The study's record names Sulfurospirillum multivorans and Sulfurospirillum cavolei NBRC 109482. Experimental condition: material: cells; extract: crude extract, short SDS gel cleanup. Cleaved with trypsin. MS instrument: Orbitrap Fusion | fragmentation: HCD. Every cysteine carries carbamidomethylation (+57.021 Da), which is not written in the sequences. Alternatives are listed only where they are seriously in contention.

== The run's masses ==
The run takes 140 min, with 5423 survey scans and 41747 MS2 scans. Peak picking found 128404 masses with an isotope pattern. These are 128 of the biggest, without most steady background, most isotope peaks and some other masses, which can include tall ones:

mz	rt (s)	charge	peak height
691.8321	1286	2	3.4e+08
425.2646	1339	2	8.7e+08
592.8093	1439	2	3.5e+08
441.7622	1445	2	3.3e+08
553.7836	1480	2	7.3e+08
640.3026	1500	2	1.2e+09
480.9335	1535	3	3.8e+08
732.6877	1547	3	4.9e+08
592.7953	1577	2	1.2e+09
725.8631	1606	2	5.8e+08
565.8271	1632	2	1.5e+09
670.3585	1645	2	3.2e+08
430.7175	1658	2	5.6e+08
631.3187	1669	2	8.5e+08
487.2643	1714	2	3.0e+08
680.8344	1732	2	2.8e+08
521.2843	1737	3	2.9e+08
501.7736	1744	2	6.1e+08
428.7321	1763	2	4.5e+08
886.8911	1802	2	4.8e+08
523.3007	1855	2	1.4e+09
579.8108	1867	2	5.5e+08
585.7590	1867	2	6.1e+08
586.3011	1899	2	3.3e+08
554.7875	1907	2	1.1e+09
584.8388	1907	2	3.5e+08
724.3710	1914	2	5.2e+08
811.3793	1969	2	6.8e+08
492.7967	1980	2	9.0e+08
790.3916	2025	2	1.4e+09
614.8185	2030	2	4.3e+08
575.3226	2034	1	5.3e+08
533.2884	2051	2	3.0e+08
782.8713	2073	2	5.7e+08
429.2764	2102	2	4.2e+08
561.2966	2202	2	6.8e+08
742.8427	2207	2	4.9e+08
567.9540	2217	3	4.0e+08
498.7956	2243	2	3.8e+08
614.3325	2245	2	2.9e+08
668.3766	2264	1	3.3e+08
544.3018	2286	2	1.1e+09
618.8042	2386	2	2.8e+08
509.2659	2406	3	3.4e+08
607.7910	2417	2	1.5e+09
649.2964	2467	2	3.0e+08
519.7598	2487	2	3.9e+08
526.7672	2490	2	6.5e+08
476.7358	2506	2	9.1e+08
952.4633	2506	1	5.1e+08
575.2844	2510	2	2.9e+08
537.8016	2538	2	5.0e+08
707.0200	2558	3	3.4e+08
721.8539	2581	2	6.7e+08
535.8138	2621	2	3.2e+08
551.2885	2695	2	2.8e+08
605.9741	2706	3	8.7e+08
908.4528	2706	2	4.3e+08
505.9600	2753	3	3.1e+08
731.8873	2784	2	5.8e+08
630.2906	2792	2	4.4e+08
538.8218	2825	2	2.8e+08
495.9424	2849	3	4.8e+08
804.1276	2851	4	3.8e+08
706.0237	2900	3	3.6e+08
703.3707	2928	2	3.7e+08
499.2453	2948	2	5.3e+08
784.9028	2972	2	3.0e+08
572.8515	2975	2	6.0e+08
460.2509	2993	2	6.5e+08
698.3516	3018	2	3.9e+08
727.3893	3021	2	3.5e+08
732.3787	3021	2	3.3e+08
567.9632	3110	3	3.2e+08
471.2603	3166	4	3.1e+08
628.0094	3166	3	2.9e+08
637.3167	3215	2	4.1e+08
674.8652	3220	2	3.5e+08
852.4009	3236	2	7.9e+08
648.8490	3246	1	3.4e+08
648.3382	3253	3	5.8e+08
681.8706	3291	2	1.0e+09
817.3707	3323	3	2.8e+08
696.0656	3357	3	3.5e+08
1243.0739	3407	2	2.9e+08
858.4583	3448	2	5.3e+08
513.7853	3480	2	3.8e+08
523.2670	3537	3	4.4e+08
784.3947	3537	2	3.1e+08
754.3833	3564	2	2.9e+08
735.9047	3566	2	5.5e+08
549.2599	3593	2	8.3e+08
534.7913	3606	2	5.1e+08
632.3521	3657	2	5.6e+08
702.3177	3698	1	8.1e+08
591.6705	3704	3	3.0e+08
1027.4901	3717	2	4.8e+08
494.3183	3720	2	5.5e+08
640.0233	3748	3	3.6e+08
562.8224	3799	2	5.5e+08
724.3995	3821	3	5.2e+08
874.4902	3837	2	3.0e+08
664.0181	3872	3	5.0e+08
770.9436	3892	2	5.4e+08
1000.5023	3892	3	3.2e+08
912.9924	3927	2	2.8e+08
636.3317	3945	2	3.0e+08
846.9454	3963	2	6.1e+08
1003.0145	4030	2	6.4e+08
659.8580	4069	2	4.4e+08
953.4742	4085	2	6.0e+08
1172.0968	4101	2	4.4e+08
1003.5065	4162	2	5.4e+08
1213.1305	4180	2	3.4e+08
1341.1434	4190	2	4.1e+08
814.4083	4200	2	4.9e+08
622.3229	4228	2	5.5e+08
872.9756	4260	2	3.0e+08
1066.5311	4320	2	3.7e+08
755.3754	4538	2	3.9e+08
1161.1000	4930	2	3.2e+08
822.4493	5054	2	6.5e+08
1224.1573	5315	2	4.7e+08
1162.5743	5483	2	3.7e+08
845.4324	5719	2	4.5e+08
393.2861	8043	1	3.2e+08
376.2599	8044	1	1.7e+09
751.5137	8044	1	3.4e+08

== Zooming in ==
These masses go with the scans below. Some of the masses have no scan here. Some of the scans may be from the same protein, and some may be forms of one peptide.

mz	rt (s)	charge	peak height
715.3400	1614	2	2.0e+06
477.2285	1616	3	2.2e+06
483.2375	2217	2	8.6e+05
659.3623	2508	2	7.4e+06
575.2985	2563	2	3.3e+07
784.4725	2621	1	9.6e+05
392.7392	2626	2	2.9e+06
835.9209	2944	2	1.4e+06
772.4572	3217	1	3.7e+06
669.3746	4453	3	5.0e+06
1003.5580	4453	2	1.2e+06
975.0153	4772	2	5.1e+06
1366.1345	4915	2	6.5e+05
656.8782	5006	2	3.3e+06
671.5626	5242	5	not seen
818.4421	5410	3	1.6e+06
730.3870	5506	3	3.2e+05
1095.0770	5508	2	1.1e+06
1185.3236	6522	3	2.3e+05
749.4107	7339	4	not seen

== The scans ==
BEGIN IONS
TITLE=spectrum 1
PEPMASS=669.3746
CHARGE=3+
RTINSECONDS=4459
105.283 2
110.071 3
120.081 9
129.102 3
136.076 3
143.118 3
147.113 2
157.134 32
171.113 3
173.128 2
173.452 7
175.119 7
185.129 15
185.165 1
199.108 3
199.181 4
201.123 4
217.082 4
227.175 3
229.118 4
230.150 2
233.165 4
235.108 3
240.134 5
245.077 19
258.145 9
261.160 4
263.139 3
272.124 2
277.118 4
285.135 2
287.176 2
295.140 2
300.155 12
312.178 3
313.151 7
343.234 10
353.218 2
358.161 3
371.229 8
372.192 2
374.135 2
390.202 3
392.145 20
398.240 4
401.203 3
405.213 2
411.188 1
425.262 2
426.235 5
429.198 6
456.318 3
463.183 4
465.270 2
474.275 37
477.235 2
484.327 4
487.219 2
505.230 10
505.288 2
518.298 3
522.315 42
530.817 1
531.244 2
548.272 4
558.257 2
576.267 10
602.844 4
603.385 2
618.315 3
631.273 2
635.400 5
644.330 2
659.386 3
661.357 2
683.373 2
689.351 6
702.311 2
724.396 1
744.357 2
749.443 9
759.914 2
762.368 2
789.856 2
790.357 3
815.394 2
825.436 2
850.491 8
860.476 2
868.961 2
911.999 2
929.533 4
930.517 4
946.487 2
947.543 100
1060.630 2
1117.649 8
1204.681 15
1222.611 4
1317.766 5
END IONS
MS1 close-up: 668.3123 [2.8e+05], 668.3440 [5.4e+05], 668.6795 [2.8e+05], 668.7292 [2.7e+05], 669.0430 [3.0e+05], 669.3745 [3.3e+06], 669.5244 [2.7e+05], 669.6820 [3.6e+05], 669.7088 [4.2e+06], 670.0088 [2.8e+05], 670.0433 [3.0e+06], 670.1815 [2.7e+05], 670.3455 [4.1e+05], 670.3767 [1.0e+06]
What it could be:
* ALDEFIISGIPTNIPLHR | 99%
Ion assignments:
947.543 → y8
522.315 → y4
474.275 → y8++
157.134 → a2
392.145 → DEF internal
245.077 → DE internal
185.129 → b2
1204.681 → y11
300.155 → b3
505.230 → LDEF internal
576.267 → b5
749.443 → y6
258.145 → ISG internal
120.081 → imm F
850.491 → y7
1117.649 → y10
371.229 → IISG internal
175.119 → y1
313.151 → PTN internal
429.198 → b4
689.351 → b6
1317.766 → y12
240.134 → ISG-H2O internal
426.235 → IPTN internal
635.400 → y5
261.160 → FI internal
233.165 → FI-CO internal
277.118 → EF internal
201.123 → IS internal
229.118 → LD internal
217.082 → DE-CO internal
199.181 → II-CO internal
929.533 → y8-H2O
602.844 → y11++
548.272 → a5
930.517 → y8-NH3
143.118 → GI-CO internal
171.113 → GI internal
358.161 → LDE internal
110.071 → imm H
199.108 → PT internal
659.386 → y12++
401.203 → a4
312.178 → y2
227.175 → II internal
390.202 → EFI internal
1060.630 → y9
295.140 → PTN-H2O internal
505.288 → y4-NH3
465.270 → y8-H2O++
558.257 → b5-H2O
946.487 → b9
173.128 → IS-CO internal
374.135 → DEF-H2O internal
661.357 → a6
372.192 → EFI-H2O internal
425.262 → y3
411.188 → b4-H2O
530.817 → y9++

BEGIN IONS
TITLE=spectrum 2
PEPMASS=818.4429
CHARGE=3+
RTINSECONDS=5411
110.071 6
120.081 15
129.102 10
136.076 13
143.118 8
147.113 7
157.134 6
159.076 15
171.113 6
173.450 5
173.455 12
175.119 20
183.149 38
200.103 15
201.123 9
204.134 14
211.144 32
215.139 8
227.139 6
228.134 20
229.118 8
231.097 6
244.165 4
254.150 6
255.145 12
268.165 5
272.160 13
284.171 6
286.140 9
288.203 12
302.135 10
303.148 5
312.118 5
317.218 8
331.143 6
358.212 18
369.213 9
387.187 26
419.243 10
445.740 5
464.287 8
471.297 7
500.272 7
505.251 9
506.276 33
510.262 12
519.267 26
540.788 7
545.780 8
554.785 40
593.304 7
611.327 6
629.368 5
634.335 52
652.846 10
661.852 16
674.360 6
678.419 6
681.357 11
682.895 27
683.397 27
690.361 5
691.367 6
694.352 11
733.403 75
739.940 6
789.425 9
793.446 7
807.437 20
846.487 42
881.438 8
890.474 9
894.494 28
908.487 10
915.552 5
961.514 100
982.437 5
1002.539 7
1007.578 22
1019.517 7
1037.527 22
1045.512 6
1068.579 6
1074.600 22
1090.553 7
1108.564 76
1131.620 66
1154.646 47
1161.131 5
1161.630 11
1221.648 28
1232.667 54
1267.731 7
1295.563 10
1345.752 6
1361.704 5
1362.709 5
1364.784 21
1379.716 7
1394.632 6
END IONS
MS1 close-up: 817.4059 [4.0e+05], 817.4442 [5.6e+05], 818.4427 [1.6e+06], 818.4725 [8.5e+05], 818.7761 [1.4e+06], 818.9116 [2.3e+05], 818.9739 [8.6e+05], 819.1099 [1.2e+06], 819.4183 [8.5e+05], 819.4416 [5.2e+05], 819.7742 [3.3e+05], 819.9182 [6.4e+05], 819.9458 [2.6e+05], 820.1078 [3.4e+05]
What it could be:
* VQVEHTITEAITGIDIVQSMIR | 99%
Ion assignments:
961.514 → y8
1108.564 → b10
733.403 → y6
1131.620 → y10
1232.667 → y11
634.335 → y5
846.487 → y7
554.785 → b10++
506.276 → y4
1221.648 → b11
519.267 → b9++
387.187 → TGID internal
1037.527 → b9
1074.600 → y9
175.119 → y1
807.437 → b7
228.134 → b2
661.852 → b12++
288.203 → y2
510.262 → b9-H2O++
694.352 → b6
681.357 → b13-H2O++
302.135 → TEA internal
908.487 → b8
652.846 → b12-H2O++
419.243 → y3
890.474 → b8-H2O
789.425 → b7-H2O
201.123 → VE-CO internal
286.140 → GID internal
545.780 → b10-H2O++
215.139 → TI internal
143.118 → GI-CO internal
229.118 → VE internal
1019.517 → b9-H2O
1379.716 → b13
593.304 → b5
1090.553 → b10-H2O
171.113 → GI internal
611.327 → b11++
110.071 → imm H
1345.752 → y12
231.097 → TE internal
690.361 → b13++
1362.709 → b13-H2O M+1
1361.704 → b13-H2O
445.740 → b8-H2O++
Probably co-isolated: SALPIFITDTLFIGK, 2+, precursor 818.47. Ions: y1 147.113, b2 159.076, y2 204.134, b3 272.160, y3 317.218, b4 369.213, y4 464.287, b6 629.368, y6 678.419, y7 793.446, y8 894.494, y9 1007.578, y10 1154.646, y11 1267.731, y12 1364.784

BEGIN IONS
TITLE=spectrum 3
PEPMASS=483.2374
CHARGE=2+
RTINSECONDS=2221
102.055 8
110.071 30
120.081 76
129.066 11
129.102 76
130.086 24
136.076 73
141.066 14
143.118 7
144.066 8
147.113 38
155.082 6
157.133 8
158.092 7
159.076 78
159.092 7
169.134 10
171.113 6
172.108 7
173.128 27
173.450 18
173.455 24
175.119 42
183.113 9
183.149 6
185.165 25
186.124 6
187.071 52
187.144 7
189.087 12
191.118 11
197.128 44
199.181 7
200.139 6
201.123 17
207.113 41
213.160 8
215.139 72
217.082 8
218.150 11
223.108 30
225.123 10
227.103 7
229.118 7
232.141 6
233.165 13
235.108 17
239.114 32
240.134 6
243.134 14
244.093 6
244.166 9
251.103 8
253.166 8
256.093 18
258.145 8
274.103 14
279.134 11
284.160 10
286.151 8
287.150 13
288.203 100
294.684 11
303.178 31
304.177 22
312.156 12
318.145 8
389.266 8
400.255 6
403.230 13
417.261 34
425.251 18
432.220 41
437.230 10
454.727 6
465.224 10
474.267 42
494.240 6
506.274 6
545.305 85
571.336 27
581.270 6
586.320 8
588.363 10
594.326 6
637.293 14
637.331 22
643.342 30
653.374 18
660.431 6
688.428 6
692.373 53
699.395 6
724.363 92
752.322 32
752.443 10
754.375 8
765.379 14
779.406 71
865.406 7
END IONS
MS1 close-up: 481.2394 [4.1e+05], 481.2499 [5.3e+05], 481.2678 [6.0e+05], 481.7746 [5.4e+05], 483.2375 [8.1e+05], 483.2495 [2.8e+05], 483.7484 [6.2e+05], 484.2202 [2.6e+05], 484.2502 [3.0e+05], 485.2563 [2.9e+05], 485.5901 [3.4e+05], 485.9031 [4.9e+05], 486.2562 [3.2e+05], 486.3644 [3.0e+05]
What it could be:
* DASFLEQR | 99%
Ion assignments:
545.305 → y4
159.076 → a2
120.081 → imm F
779.406 → y6
692.373 → y5
187.071 → b2
175.119 → y1
432.220 → y3
303.178 → y2
256.093 → b3-H2O
274.103 → b3
286.151 → y2-NH3
102.055 → imm E
158.092 → y1-NH3

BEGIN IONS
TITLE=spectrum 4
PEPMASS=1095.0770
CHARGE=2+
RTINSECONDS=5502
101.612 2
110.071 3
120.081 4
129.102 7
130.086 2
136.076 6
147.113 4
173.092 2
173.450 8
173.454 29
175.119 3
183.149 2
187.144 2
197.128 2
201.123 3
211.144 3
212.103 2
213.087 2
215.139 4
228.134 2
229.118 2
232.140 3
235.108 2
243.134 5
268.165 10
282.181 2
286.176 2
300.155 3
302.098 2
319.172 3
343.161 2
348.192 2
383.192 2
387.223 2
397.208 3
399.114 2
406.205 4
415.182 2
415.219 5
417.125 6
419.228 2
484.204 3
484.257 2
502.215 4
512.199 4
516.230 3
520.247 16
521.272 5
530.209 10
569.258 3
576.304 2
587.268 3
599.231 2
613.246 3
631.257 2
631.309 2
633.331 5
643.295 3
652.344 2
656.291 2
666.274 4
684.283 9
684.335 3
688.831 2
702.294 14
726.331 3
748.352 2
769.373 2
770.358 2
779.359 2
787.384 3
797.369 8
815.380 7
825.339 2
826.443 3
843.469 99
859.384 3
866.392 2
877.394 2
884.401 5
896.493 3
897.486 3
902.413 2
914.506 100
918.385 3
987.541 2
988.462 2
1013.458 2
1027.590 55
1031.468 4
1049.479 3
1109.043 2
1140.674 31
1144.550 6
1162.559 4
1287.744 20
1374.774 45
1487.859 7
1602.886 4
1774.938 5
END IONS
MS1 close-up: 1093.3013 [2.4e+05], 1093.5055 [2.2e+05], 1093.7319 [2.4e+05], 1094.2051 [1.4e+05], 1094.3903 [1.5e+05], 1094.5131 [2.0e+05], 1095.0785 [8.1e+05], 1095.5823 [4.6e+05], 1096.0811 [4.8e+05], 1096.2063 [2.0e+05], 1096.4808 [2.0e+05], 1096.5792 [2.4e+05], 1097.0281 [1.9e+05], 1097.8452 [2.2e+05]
What it could be:
* ATLEGDDISFLIAPLINSSGR | 99%
Ion assignments:
914.506 → y9
843.469 → y8
1027.590 → y10
1374.774 → y13
1140.674 → y11
1287.744 → y12
520.247 → y5
702.294 → b7
268.165 → b3-H2O
684.283 → b7-H2O
797.369 → b8-H2O
815.380 → b8
1487.859 → y14
417.125 → EGDD internal
1144.550 → b11-H2O
415.219 → b4
884.401 → b9-H2O
1774.938 → y17
243.134 → LE internal
633.331 → y6
406.205 → y4
120.081 → imm F
1162.559 → b11
1602.886 → y15
1031.468 → b10-H2O
215.139 → TL internal
826.443 → y8-NH3
897.486 → y9-NH3
175.119 → y1
232.140 → y2
211.144 → PL internal
787.384 → a8
397.208 → b4-H2O
1049.479 → b10
587.268 → b6
300.155 → LEG internal
896.493 → y9-H2O
201.123 → IS internal
569.258 → b6-H2O
319.172 → y3
348.192 → ISF internal
415.182 → LEGD internal
387.223 → a4
197.128 → TL-H2O internal
183.149 → PL-CO internal
902.413 → b9
302.098 → EGD internal
282.181 → IAP internal
286.176 → b3
235.108 → SF internal
173.092 → b2
229.118 → DI internal
187.144 → TL-CO internal
228.134 → IN internal

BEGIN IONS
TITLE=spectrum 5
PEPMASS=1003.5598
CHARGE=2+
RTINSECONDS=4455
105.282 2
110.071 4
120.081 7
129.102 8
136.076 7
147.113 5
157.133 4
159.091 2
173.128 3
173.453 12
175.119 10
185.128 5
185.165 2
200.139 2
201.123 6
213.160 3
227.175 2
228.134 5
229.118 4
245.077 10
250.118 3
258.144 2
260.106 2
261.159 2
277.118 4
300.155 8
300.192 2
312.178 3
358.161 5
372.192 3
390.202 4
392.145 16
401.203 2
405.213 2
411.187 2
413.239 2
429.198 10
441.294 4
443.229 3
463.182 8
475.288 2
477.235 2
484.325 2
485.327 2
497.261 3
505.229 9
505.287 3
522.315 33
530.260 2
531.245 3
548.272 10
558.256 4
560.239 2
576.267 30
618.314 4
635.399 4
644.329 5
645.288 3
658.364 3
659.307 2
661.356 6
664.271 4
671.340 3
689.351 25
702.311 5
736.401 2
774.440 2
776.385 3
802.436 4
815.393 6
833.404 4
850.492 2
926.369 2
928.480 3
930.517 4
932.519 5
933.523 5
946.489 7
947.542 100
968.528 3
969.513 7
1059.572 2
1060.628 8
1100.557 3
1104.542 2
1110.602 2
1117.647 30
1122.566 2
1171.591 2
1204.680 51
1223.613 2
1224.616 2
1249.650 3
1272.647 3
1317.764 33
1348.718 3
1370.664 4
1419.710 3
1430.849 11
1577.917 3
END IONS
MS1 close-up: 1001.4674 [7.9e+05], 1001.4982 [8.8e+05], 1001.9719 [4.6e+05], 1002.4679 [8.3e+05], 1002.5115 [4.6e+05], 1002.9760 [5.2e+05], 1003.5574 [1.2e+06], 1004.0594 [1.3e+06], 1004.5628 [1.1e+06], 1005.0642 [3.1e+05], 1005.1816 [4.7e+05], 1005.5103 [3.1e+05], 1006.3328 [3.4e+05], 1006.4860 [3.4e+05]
Same neutral mass as scan 1, at another charge and at about the same time. The peaks in common include scan 1's y4, y5, y7, y8, y9, y10, y11 and y12.
What it could be:
* ALDEFIISGIPTNIPLHR | 99%
Ion assignments:
947.542 → y8
1204.680 → y11
1317.764 → y12
522.315 → y4
576.267 → b5
1117.647 → y10
689.351 → b6
392.145 → DEF internal
1430.849 → y13
175.119 → y1
429.198 → b4
548.272 → a5
245.077 → DE internal
505.229 → LDEF internal
300.155 → b3
1060.628 → y9
946.489 → b9
120.081 → imm F
661.356 → a6
201.123 → IS internal
185.128 → b2
358.161 → LDE internal
228.134 → NI internal
802.436 → b7
558.256 → b5-H2O
390.202 → EFI internal
110.071 → imm H
635.399 → y5
229.118 → LD internal
277.118 → EF internal
157.133 → a2
930.517 → y8-NH3
928.480 → b9-H2O
671.340 → b6-H2O
372.192 → EFI-H2O internal
1577.917 → y14
505.287 → y4-NH3
173.128 → IS-CO internal
312.178 → y2
401.203 → a4
774.440 → a7
411.187 → b4-H2O
1059.572 → b10
261.159 → FI internal
200.139 → NI-CO internal
850.492 → y7
227.175 → II internal
258.144 → ISG internal

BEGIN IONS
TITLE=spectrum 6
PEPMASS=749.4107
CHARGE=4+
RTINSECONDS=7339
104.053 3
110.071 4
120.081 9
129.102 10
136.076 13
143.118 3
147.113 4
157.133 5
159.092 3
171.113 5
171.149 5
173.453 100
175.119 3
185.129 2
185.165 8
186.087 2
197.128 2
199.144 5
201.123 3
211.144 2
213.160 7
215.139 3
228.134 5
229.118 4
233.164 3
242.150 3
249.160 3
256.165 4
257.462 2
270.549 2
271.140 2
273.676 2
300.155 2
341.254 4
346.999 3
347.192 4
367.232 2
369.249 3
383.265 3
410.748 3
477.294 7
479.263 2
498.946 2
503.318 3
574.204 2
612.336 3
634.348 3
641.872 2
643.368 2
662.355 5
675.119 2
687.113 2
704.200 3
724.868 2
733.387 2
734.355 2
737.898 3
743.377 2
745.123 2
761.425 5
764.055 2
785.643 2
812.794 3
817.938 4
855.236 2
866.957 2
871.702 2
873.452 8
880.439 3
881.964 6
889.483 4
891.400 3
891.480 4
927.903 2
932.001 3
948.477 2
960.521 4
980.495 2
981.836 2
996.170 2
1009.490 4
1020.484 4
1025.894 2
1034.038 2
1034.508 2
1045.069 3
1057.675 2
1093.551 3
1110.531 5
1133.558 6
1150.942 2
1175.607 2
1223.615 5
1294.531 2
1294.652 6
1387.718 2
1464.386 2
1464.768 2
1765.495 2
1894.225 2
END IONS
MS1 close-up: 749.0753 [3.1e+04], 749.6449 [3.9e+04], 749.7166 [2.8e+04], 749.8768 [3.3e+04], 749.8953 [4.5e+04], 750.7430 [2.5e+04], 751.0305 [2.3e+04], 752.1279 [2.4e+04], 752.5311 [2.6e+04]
What it could be: unknown

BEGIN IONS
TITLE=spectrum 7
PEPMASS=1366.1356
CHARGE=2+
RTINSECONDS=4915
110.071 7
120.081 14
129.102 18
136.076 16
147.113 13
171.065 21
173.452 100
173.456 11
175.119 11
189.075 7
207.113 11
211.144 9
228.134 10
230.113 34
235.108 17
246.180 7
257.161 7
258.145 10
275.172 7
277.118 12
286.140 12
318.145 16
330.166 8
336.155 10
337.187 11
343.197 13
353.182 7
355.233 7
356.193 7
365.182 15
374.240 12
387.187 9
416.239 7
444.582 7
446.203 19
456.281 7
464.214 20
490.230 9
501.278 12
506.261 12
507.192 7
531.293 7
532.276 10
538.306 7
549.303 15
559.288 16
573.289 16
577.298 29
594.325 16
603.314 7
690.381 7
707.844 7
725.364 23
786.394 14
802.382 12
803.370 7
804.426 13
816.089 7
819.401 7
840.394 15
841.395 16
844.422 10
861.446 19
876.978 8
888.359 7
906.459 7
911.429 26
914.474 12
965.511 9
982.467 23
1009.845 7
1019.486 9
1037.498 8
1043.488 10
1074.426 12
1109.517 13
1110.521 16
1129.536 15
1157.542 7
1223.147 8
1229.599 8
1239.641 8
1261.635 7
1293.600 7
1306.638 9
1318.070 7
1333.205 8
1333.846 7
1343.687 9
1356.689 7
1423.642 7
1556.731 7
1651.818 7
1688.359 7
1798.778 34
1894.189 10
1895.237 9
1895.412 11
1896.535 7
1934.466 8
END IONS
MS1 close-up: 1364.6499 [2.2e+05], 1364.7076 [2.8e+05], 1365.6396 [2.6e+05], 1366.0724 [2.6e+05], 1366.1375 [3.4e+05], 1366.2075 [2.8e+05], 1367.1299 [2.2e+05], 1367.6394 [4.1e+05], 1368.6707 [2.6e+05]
What it could be:
* AYTQILNGAPYDMYFAADMGYVQK isolated at M+1 | 99%
Ion assignments:
1798.778 → y15
577.298 → b5
911.429 → y8
982.467 → y9
725.364 → y6
464.214 → b4
446.203 → b4-H2O
861.446 → b8
129.102 → y1-H2O
235.108 → b2
318.145 → b3-H2O
594.325 → y5
841.395 → y7 M+1
136.076 → imm Y
559.288 → b5-H2O
840.394 → y7
1129.536 → y10
549.303 → a5
120.081 → imm F
343.197 → TQI internal
804.426 → b7
147.113 → y1
374.240 → y3
914.474 → b9-H2O
506.261 → YTQI internal
207.113 → a2
258.145 → y2-NH3
844.422 → b8-NH3
336.155 → b3
355.233 → QIL internal
1423.642 → y12
507.192 → PYDM internal
690.381 → b6
456.281 → TQIL internal
356.193 → LNGA internal
257.161 → y2-H2O
275.172 → y2

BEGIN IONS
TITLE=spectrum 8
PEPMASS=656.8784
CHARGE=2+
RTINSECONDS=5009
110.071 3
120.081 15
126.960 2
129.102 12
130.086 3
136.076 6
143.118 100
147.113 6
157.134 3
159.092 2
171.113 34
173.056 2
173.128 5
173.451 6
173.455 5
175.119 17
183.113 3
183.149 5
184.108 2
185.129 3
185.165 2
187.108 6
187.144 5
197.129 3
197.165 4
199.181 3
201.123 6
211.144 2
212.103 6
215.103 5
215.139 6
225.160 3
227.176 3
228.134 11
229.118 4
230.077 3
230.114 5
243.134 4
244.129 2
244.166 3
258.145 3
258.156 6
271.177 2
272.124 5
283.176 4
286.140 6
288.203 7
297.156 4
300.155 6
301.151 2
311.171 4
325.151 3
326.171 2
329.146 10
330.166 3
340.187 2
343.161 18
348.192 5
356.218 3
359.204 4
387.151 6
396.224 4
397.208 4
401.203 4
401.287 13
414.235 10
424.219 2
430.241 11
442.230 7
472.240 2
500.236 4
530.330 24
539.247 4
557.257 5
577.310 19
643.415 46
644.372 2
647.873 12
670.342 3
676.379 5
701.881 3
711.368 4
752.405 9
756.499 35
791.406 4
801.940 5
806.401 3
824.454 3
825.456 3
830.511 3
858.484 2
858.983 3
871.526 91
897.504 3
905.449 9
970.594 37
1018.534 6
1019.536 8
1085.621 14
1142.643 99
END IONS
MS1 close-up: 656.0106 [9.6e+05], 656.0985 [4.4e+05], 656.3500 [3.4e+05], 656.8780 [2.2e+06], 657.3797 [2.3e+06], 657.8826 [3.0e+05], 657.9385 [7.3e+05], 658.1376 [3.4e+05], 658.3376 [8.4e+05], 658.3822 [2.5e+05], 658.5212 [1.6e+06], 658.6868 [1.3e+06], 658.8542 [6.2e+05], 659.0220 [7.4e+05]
What it could be:
* GIGDVDILELIR | 99%
Ion assignments:
143.118 → a2
1142.643 → y10
871.526 → y7
643.415 → y5
970.594 → y8
756.499 → y6
171.113 → b2
530.330 → y4
343.161 → b4
175.119 → y1
1085.621 → y9
401.287 → y3
647.873 → precursor-H2O++
228.134 → b3
414.235 → a5
288.203 → y2
442.230 → b5
201.123 → DI-CO internal
286.140 → IGD internal
387.151 → GDVD internal
187.108 → DV-CO internal
215.139 → LE-CO internal
215.103 → DV internal
557.257 → b6
272.124 → GDV internal
243.134 → LE internal
229.118 → DI internal
539.247 → b6-H2O
325.151 → b4-H2O
199.181 → IL-CO internal
227.176 → IL internal
670.342 → b7
356.218 → ILE internal
271.177 → y2-NH3
424.219 → b5-H2O
173.056 → GD internal

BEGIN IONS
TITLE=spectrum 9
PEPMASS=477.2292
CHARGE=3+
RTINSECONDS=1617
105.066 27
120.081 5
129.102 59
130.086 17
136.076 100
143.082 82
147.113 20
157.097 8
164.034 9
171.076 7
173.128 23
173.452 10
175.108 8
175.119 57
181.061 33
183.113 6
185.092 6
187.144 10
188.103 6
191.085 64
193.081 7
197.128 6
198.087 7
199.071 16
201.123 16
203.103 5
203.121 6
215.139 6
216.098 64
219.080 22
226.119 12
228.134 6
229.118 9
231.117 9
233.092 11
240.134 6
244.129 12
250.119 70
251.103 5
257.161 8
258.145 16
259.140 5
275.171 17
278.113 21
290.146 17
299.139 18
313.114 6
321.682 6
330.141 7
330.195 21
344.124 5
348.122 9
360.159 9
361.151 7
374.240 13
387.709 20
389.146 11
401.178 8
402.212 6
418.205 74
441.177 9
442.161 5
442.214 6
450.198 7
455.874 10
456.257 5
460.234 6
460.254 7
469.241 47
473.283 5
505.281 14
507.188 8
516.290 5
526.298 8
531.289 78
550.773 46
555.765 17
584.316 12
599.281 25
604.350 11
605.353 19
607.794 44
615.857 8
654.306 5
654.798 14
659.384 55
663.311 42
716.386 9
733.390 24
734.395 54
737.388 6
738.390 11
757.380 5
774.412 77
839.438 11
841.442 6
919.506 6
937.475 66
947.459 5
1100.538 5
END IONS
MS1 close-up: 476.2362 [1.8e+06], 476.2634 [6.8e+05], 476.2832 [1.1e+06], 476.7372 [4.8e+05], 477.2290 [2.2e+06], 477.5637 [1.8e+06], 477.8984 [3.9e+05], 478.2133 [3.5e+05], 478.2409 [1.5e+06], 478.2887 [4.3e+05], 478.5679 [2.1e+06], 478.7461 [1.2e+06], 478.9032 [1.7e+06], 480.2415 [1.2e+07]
What it could be:
* SQNYYDKIQDR | 99%
Ion assignments:
136.076 → imm Y
531.289 → y4
774.412 → y6
418.205 → y3
250.119 → NY-CO internal
937.475 → y7
216.098 → b2
175.119 → y1
659.384 → y5
469.241 → y7++
550.773 → y8++
607.794 → y9++
663.311 → y10-NH3++
599.281 → y9-NH3++
330.195 → y5++
278.113 → NY internal
387.709 → y6++
290.146 → y2
199.071 → b2-NH3
244.129 → DK internal
441.177 → NYY internal
401.178 → y3-NH3
450.198 → b7++
198.087 → b2-H2O
330.141 → b3
313.114 → b3-NH3
321.682 → y5-NH3++
460.234 → y7-H2O++
188.103 → a2
442.161 → YYD internal
1100.538 → y8
757.380 → y6-NH3
Probably co-isolated: SMEVMVQK, 2+, precursor 476.24. Ions: y1 147.113, b2 219.080, y2 275.171, b3 348.122, y3 374.240, y4 505.281, y5 604.350, y6 733.390

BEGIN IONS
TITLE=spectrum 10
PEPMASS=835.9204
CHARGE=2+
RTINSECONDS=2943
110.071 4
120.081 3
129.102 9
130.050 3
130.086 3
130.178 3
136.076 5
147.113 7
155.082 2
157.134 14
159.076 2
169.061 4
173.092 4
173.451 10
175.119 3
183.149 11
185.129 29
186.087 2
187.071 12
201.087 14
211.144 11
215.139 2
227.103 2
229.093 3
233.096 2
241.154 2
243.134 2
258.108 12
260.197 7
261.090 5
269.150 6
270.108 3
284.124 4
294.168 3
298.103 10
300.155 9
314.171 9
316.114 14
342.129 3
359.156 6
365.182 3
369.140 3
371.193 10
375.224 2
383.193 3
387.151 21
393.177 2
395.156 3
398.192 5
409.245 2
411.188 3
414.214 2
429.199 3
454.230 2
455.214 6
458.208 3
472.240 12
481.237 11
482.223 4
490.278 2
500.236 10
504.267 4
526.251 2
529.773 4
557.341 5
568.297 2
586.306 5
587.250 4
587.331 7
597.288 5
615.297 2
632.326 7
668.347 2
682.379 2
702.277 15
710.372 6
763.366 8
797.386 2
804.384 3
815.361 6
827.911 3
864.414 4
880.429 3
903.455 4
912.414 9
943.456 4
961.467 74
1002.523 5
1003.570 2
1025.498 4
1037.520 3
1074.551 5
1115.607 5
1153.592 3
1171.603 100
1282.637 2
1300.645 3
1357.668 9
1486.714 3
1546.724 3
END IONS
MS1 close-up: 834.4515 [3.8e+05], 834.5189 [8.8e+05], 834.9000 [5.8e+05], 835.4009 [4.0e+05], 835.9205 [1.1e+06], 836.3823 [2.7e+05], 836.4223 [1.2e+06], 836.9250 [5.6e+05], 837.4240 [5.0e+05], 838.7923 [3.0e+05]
What it could be:
* IAEGEPLPTMQEDIK | 99%
Ion assignments:
1171.603 → y10
961.467 → y8
185.129 → b2
387.151 → AEGE internal
702.277 → PTMQED internal
201.087 → AE internal
157.134 → a2
316.114 → EGE internal
258.108 → QE internal
187.071 → EG internal
472.240 → a5
481.237 → y8++
183.149 → PL-CO internal
211.144 → PL internal
500.236 → b5
298.103 → EGE-H2O internal
371.193 → b4
129.102 → y1-H2O
1357.668 → y12
314.171 → b3
763.366 → y6
260.197 → y2
632.326 → y5
147.113 → y1
710.372 → b7
586.306 → y10++
597.288 → b6
1074.551 → y9
169.061 → EG-H2O internal
504.267 → y4
587.250 → PTMQE internal
284.124 → GEP internal
943.456 → y8-H2O
173.092 → AE-CO internal
482.223 → b5-H2O
864.414 → y7
458.208 → PTMQ internal
130.086 → y1-NH3
1153.592 → y10-H2O
1486.714 → y13
1300.645 → y11
375.224 → y3
668.347 → PLPTMQ internal
159.076 → EG-CO internal
1282.637 → y11-H2O
227.103 → EP internal
233.096 → TM internal
615.297 → y5-NH3
682.379 → a7
409.245 → PLPT internal

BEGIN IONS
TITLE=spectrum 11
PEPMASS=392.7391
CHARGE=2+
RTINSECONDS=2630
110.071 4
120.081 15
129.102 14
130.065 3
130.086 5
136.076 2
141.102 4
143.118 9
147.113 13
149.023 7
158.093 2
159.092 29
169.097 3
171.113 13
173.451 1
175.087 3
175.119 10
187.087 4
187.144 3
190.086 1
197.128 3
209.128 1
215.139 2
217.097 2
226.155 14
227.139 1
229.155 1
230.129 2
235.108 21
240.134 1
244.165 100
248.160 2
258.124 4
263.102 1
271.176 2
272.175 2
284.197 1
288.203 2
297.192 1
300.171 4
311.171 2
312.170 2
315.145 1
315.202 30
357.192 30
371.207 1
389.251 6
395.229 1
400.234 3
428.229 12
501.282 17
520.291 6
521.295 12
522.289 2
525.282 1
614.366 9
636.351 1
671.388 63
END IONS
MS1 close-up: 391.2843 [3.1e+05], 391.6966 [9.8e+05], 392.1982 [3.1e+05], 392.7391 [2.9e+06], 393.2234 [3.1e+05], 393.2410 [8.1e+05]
What it could be:
* IGLWAPK | 99%
Ion assignments:
244.165 → y2
671.388 → y6
315.202 → y3
357.192 → GLW internal
159.092 → imm W
501.282 → y4
129.102 → y1-H2O
226.155 → y2-H2O
147.113 → y1
171.113 → b2
428.229 → GLWA internal
143.118 → a2
614.366 → y5
130.086 → y1-NH3
300.171 → LW internal
258.124 → WA internal
141.102 → AP-CO internal
169.097 → AP internal
230.129 → WA-CO internal
272.175 → LW-CO internal
227.139 → y2-NH3
297.192 → y3-H2O
371.207 → LWA internal
284.197 → b3

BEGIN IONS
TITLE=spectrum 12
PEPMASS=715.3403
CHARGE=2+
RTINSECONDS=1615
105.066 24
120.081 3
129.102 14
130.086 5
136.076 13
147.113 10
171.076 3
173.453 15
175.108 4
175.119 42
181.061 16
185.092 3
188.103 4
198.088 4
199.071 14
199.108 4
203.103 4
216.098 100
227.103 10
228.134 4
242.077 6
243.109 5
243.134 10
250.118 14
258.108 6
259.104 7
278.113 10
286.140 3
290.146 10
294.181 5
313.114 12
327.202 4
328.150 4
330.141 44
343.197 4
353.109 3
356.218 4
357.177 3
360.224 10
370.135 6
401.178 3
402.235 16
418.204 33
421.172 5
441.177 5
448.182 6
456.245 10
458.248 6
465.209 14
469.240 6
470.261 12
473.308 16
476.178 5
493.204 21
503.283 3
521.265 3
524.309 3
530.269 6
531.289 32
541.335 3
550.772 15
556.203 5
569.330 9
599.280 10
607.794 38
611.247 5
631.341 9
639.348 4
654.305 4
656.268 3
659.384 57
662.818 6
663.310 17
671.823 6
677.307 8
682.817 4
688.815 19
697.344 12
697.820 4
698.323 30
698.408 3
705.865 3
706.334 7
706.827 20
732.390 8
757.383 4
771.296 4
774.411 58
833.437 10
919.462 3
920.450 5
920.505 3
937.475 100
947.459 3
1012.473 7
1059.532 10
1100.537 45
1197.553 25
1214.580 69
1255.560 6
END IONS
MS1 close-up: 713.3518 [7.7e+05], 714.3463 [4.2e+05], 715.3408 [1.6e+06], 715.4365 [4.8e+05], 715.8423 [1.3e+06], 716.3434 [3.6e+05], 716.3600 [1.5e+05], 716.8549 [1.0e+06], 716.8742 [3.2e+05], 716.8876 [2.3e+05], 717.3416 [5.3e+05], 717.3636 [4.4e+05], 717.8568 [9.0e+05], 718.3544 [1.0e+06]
Same neutral mass as scan 9, in a different charge state and at about the same time. Recurring here: that scan's y4, y5, y6, y7, y7++, y8, y8++ and y9++.
What it could be:
* SQNYYDKIQDR | 99%
Ion assignments:
216.098 → b2
937.475 → y7
1214.580 → y9
774.411 → y6
659.384 → y5
1100.537 → y8
330.141 → b3
175.119 → y1
607.794 → y9++
418.204 → y3
531.289 → y4
1197.553 → y9-NH3
493.204 → b4
706.827 → precursor-NH3++
663.310 → y10-NH3++
550.772 → y8++
250.118 → NY-CO internal
199.071 → b2-NH3
465.209 → a4
136.076 → imm Y
313.114 → b3-NH3
290.146 → y2
599.280 → y9-NH3++
278.113 → NY internal
1012.473 → b8
706.334 → precursor-H2O++
662.818 → y10-H2O++
671.823 → y10++
469.240 → y7++
1255.560 → b10
441.177 → NYY internal
476.178 → b4-NH3
243.109 → QN internal
920.450 → y7-NH3
556.203 → NYYD internal
188.103 → a2
198.088 → b2-H2O
771.296 → b6
757.383 → y6-NH3
401.178 → y3-NH3
656.268 → b5
357.177 → IQD internal
919.462 → y7-H2O

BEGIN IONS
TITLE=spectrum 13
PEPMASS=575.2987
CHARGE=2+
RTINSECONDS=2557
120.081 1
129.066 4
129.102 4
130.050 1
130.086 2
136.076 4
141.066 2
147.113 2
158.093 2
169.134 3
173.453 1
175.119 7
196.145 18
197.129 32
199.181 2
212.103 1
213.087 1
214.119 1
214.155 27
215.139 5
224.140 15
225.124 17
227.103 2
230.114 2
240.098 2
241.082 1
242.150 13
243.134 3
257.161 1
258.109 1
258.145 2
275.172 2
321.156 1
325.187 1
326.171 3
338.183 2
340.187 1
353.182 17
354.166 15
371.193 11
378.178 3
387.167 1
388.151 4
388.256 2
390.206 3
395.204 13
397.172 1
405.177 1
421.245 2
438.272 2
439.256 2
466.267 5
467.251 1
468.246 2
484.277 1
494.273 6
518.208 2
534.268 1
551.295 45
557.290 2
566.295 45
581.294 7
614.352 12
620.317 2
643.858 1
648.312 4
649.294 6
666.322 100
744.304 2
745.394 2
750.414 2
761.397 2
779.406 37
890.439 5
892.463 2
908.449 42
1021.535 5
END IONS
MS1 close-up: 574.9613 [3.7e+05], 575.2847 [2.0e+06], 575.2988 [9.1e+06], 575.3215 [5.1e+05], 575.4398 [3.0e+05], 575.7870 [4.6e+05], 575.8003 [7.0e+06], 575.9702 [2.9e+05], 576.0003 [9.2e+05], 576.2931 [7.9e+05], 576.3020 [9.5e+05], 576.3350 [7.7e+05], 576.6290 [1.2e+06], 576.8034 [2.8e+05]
What it could be:
* QIVRDEDFK | 30%
Ion assignments:
566.295 → precursor-H2O++
908.449 → y7
214.155 → a2
225.124 → b2-NH3
224.140 → b2-H2O
242.150 → b2
890.439 → y7-H2O
1021.535 → y8
129.102 → y1-H2O
147.113 → y1
130.086 → y1-NH3
120.081 → imm F
Probably co-isolated: QEFMPEIQK, 2+, precursor 575.28. Ions: b2 258.109, y2 275.172, y3 388.256, b3 405.177, y5 614.352, y6 745.394, y7 892.463

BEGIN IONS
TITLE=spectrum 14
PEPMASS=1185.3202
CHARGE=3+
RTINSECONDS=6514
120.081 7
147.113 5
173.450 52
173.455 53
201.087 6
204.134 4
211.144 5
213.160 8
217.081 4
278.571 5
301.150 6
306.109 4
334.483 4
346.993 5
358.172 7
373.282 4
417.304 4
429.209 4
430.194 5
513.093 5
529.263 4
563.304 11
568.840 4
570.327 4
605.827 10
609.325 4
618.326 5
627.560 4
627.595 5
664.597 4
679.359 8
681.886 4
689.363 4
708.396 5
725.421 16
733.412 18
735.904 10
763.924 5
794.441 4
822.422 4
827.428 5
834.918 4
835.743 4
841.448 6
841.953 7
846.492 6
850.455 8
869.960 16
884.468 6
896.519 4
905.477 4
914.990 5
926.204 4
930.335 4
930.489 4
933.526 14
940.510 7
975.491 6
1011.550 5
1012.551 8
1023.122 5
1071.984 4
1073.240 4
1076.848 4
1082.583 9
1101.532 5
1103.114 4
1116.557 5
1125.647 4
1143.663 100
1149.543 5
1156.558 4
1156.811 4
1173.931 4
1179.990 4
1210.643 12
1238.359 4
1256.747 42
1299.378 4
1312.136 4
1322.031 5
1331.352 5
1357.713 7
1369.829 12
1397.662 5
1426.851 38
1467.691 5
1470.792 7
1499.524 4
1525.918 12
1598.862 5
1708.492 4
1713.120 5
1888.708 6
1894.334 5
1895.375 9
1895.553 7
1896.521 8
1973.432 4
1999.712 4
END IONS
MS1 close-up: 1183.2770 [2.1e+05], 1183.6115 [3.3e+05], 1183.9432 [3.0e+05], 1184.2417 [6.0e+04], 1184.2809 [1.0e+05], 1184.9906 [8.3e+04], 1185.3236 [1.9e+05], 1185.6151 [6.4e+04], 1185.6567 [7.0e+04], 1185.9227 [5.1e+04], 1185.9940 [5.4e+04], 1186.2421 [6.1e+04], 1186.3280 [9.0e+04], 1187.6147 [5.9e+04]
What it could be:
* LVLGENVSQAAQFIQTGAAEVGIIPLSLGISDTLK isolated at M+1 | 95%
Ion assignments:
1143.663 → y11
1256.747 → y12
1426.851 → y14
733.412 → y7
725.421 → b7
933.526 → y9
1525.918 → y15
1210.643 → b12
1369.829 → y13
563.304 → y5
1082.583 → b11
213.160 → b2
1012.551 → b10 M+1
1357.713 → b13
940.510 → b9
120.081 → imm F
358.172 → SQAA internal
1470.792 → b14
846.492 → y8
201.087 → AE internal
301.150 → NVS internal
1011.550 → b10
211.144 → IP internal
430.194 → ENVS internal
1598.862 → b15
147.113 → y1
708.396 → b7-NH3
609.325 → b6-NH3
794.441 → b8-H2O
1125.647 → y11-H2O
429.209 → NVSQ internal
217.081 → DT internal

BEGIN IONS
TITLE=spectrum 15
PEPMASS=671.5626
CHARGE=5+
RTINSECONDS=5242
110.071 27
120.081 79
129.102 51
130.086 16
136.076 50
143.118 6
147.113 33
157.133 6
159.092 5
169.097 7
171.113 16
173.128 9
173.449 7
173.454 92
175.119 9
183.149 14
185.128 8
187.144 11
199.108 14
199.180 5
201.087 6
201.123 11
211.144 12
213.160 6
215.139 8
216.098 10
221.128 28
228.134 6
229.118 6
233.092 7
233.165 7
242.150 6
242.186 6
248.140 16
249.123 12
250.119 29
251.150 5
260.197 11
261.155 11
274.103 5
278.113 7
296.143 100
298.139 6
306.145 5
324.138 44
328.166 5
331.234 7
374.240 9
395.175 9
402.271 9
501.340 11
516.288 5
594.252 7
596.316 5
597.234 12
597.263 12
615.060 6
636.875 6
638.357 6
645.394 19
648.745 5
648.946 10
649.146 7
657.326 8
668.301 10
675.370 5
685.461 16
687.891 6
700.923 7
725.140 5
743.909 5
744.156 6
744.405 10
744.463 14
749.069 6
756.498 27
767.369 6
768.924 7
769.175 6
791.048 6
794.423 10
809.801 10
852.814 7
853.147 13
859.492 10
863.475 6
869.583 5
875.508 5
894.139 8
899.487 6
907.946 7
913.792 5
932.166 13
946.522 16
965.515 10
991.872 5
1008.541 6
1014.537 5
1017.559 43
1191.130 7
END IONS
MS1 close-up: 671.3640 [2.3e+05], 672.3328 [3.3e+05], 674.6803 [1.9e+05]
What it could be:
* LPTFTLDAIHDIEEDEIKHEHIAAIVAALK isolated at M+1 | 99%
Ion assignments:
120.081 → imm F
129.102 → y1-H2O
147.113 → y1
756.498 → y8
110.071 → imm H
685.461 → y7
130.086 → y1-NH3
183.149 → a2
211.144 → b2
260.197 → y2
501.340 → y5
965.515 → y26+++
794.423 → y21+++
648.946 → y29^5 M+1
402.271 → y4
894.139 → y24+++
331.234 → y3
649.146 → y29^5 M+2
700.923 → y13++
1191.130 → y21++
636.875 → y12++
1008.541 → y18++
242.186 → y2-H2O
242.150 → VAA internal
913.792 → b24+++
648.745 → y29^5
1014.537 → y27+++
869.583 → y9

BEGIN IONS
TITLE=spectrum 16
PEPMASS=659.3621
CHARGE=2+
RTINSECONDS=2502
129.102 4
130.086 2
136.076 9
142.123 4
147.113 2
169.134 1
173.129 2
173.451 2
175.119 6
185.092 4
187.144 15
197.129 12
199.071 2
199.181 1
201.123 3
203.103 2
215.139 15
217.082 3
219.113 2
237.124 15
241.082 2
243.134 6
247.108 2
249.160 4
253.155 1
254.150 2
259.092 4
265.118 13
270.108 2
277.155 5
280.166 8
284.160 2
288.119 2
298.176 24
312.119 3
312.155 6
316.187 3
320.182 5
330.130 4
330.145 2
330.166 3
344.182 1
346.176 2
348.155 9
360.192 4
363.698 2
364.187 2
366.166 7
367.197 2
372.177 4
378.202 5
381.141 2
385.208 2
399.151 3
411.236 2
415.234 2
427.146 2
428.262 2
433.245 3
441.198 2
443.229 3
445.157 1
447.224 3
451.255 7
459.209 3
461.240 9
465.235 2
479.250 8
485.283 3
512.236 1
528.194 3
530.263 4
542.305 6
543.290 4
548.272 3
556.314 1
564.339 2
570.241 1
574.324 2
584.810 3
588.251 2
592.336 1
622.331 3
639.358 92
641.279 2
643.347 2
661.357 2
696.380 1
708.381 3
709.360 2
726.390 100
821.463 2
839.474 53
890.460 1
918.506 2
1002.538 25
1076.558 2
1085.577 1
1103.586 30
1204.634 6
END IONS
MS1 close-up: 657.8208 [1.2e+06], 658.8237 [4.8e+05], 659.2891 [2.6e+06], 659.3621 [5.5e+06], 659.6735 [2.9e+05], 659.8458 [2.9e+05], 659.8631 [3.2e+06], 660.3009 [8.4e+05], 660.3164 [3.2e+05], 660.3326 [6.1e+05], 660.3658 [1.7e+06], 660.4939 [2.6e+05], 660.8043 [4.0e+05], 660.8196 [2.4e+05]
What it could be:
* ITTYLSPGGPGVR | 99%
Ion assignments:
726.390 → y8
639.358 → y7
839.474 → y9
1103.586 → y11
1002.538 → y10
298.176 → b3-H2O
215.139 → b2
187.144 → a2
237.124 → TY-CO internal
265.118 → TY internal
197.129 → b2-H2O
348.155 → TTY-H2O internal
136.076 → imm Y
461.240 → b4-H2O
479.250 → b4
366.166 → TTY internal
451.255 → a4
542.305 → y6
175.119 → y1
1204.634 → y12
378.202 → TYL internal
320.182 → y7++
277.155 → YL internal
360.192 → TYL-H2O internal
249.160 → YL-CO internal
543.290 → y11-H2O++
185.092 → SP internal
201.123 → LS internal
316.187 → b3
622.331 → y7-NH3
485.283 → y5
708.381 → y8-H2O
428.262 → y4
203.103 → TT internal
411.236 → y4-NH3
364.187 → YLS internal
363.698 → y8++
247.108 → TY-H2O internal
173.129 → LS-CO internal
465.235 → TYLS internal
346.176 → YLS-H2O internal
821.463 → y9-H2O
564.339 → a5
254.150 → PGV internal
574.324 → b5-H2O
661.357 → b6-H2O
709.360 → y8-NH3
1085.577 → y11-H2O
592.336 → b5
890.460 → b9

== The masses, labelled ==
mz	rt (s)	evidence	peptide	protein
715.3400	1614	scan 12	SQNYYDKIQDR	Molybdenum ABC transporter, periplasmic molybdenum-binding protein ModA (A0AA86AQ48)
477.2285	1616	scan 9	SQNYYDKIQDR	Molybdenum ABC transporter, periplasmic molybdenum-binding protein ModA (A0AA86AQ48)
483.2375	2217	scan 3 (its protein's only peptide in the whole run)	DASFLEQR	DUF155 domain-containing protein (A0AA86AMN6) (rests on one peptide)
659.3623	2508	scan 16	ITTYLSPGGPGVR	2-oxoglutarate carboxylase (A0AA86DZ02)
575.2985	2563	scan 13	QIVRDEDFK (only a guess)	2-oxoglutarate carboxylase (A0AA86DZ02), if the peptide is right
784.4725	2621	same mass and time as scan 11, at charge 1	IGLWAPK	Molybdenum ABC transporter, periplasmic molybdenum-binding protein ModA (A0AA86AQ48)
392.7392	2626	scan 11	IGLWAPK	Molybdenum ABC transporter, periplasmic molybdenum-binding protein ModA (A0AA86AQ48)
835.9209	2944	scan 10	IAEGEPLPTMQEDIK	2-oxoglutarate carboxylase (A0AA86DZ02)
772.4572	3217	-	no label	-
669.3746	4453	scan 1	ALDEFIISGIPTNIPLHR	2-oxoglutarate carboxylase (A0AA86DZ02)
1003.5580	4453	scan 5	ALDEFIISGIPTNIPLHR	2-oxoglutarate carboxylase (A0AA86DZ02)
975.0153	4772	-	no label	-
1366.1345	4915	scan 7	AYTQILNGAPYDMYFAADMGYVQK isolated at M+1	Molybdenum ABC transporter, periplasmic molybdenum-binding protein ModA (A0AA86AQ48)
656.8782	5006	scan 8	GIGDVDILELIR	Single-stranded-DNA-specific exonuclease RecJ (A0AA86AKV9)
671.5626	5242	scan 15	LPTFTLDAIHDIEEDEIKHEHIAAIVAALK isolated at M+1	2-oxoglutarate carboxylase (A0AA86DZ02)
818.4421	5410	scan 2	VQVEHTITEAITGIDIVQSMIR	2-oxoglutarate carboxylase (A0AA86DZ02)
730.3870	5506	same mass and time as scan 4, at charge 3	ATLEGDDISFLIAPLINSSGR	Single-stranded-DNA-specific exonuclease RecJ (A0AA86AKV9)
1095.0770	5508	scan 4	ATLEGDDISFLIAPLINSSGR	Single-stranded-DNA-specific exonuclease RecJ (A0AA86AKV9)
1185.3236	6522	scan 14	LVLGENVSQAAQFIQTGAAEVGIIPLSLGISDTLK isolated at M+1	Molybdenum ABC transporter, periplasmic molybdenum-binding protein ModA (A0AA86AQ48)
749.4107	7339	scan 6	no label	-

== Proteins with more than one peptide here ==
- Scans 1, 2, 5, 10, 15 and 16: 5 peptides of 2-oxoglutarate carboxylase (SMUL_2577, A0AA86DZ02). These scans cover residues 296-332, 358-370, 409-426 and 448-477 of its 481 residues. Scan 13 may belong here too.
- Scans 4 and 8: 2 peptides of Single-stranded-DNA-specific exonuclease RecJ (SMUL_0100, A0AA86AKV9). These scans cover residues 240-260 and 358-369 of its 527 residues.
- Scans 7, 9, 11, 12 and 14: 4 peptides of Molybdenum ABC transporter, periplasmic molybdenum-binding protein ModA (SMUL_3128, A0AA86AQ48). These scans cover residues 58-81, 100-106 and 147-192 of its 251 residues.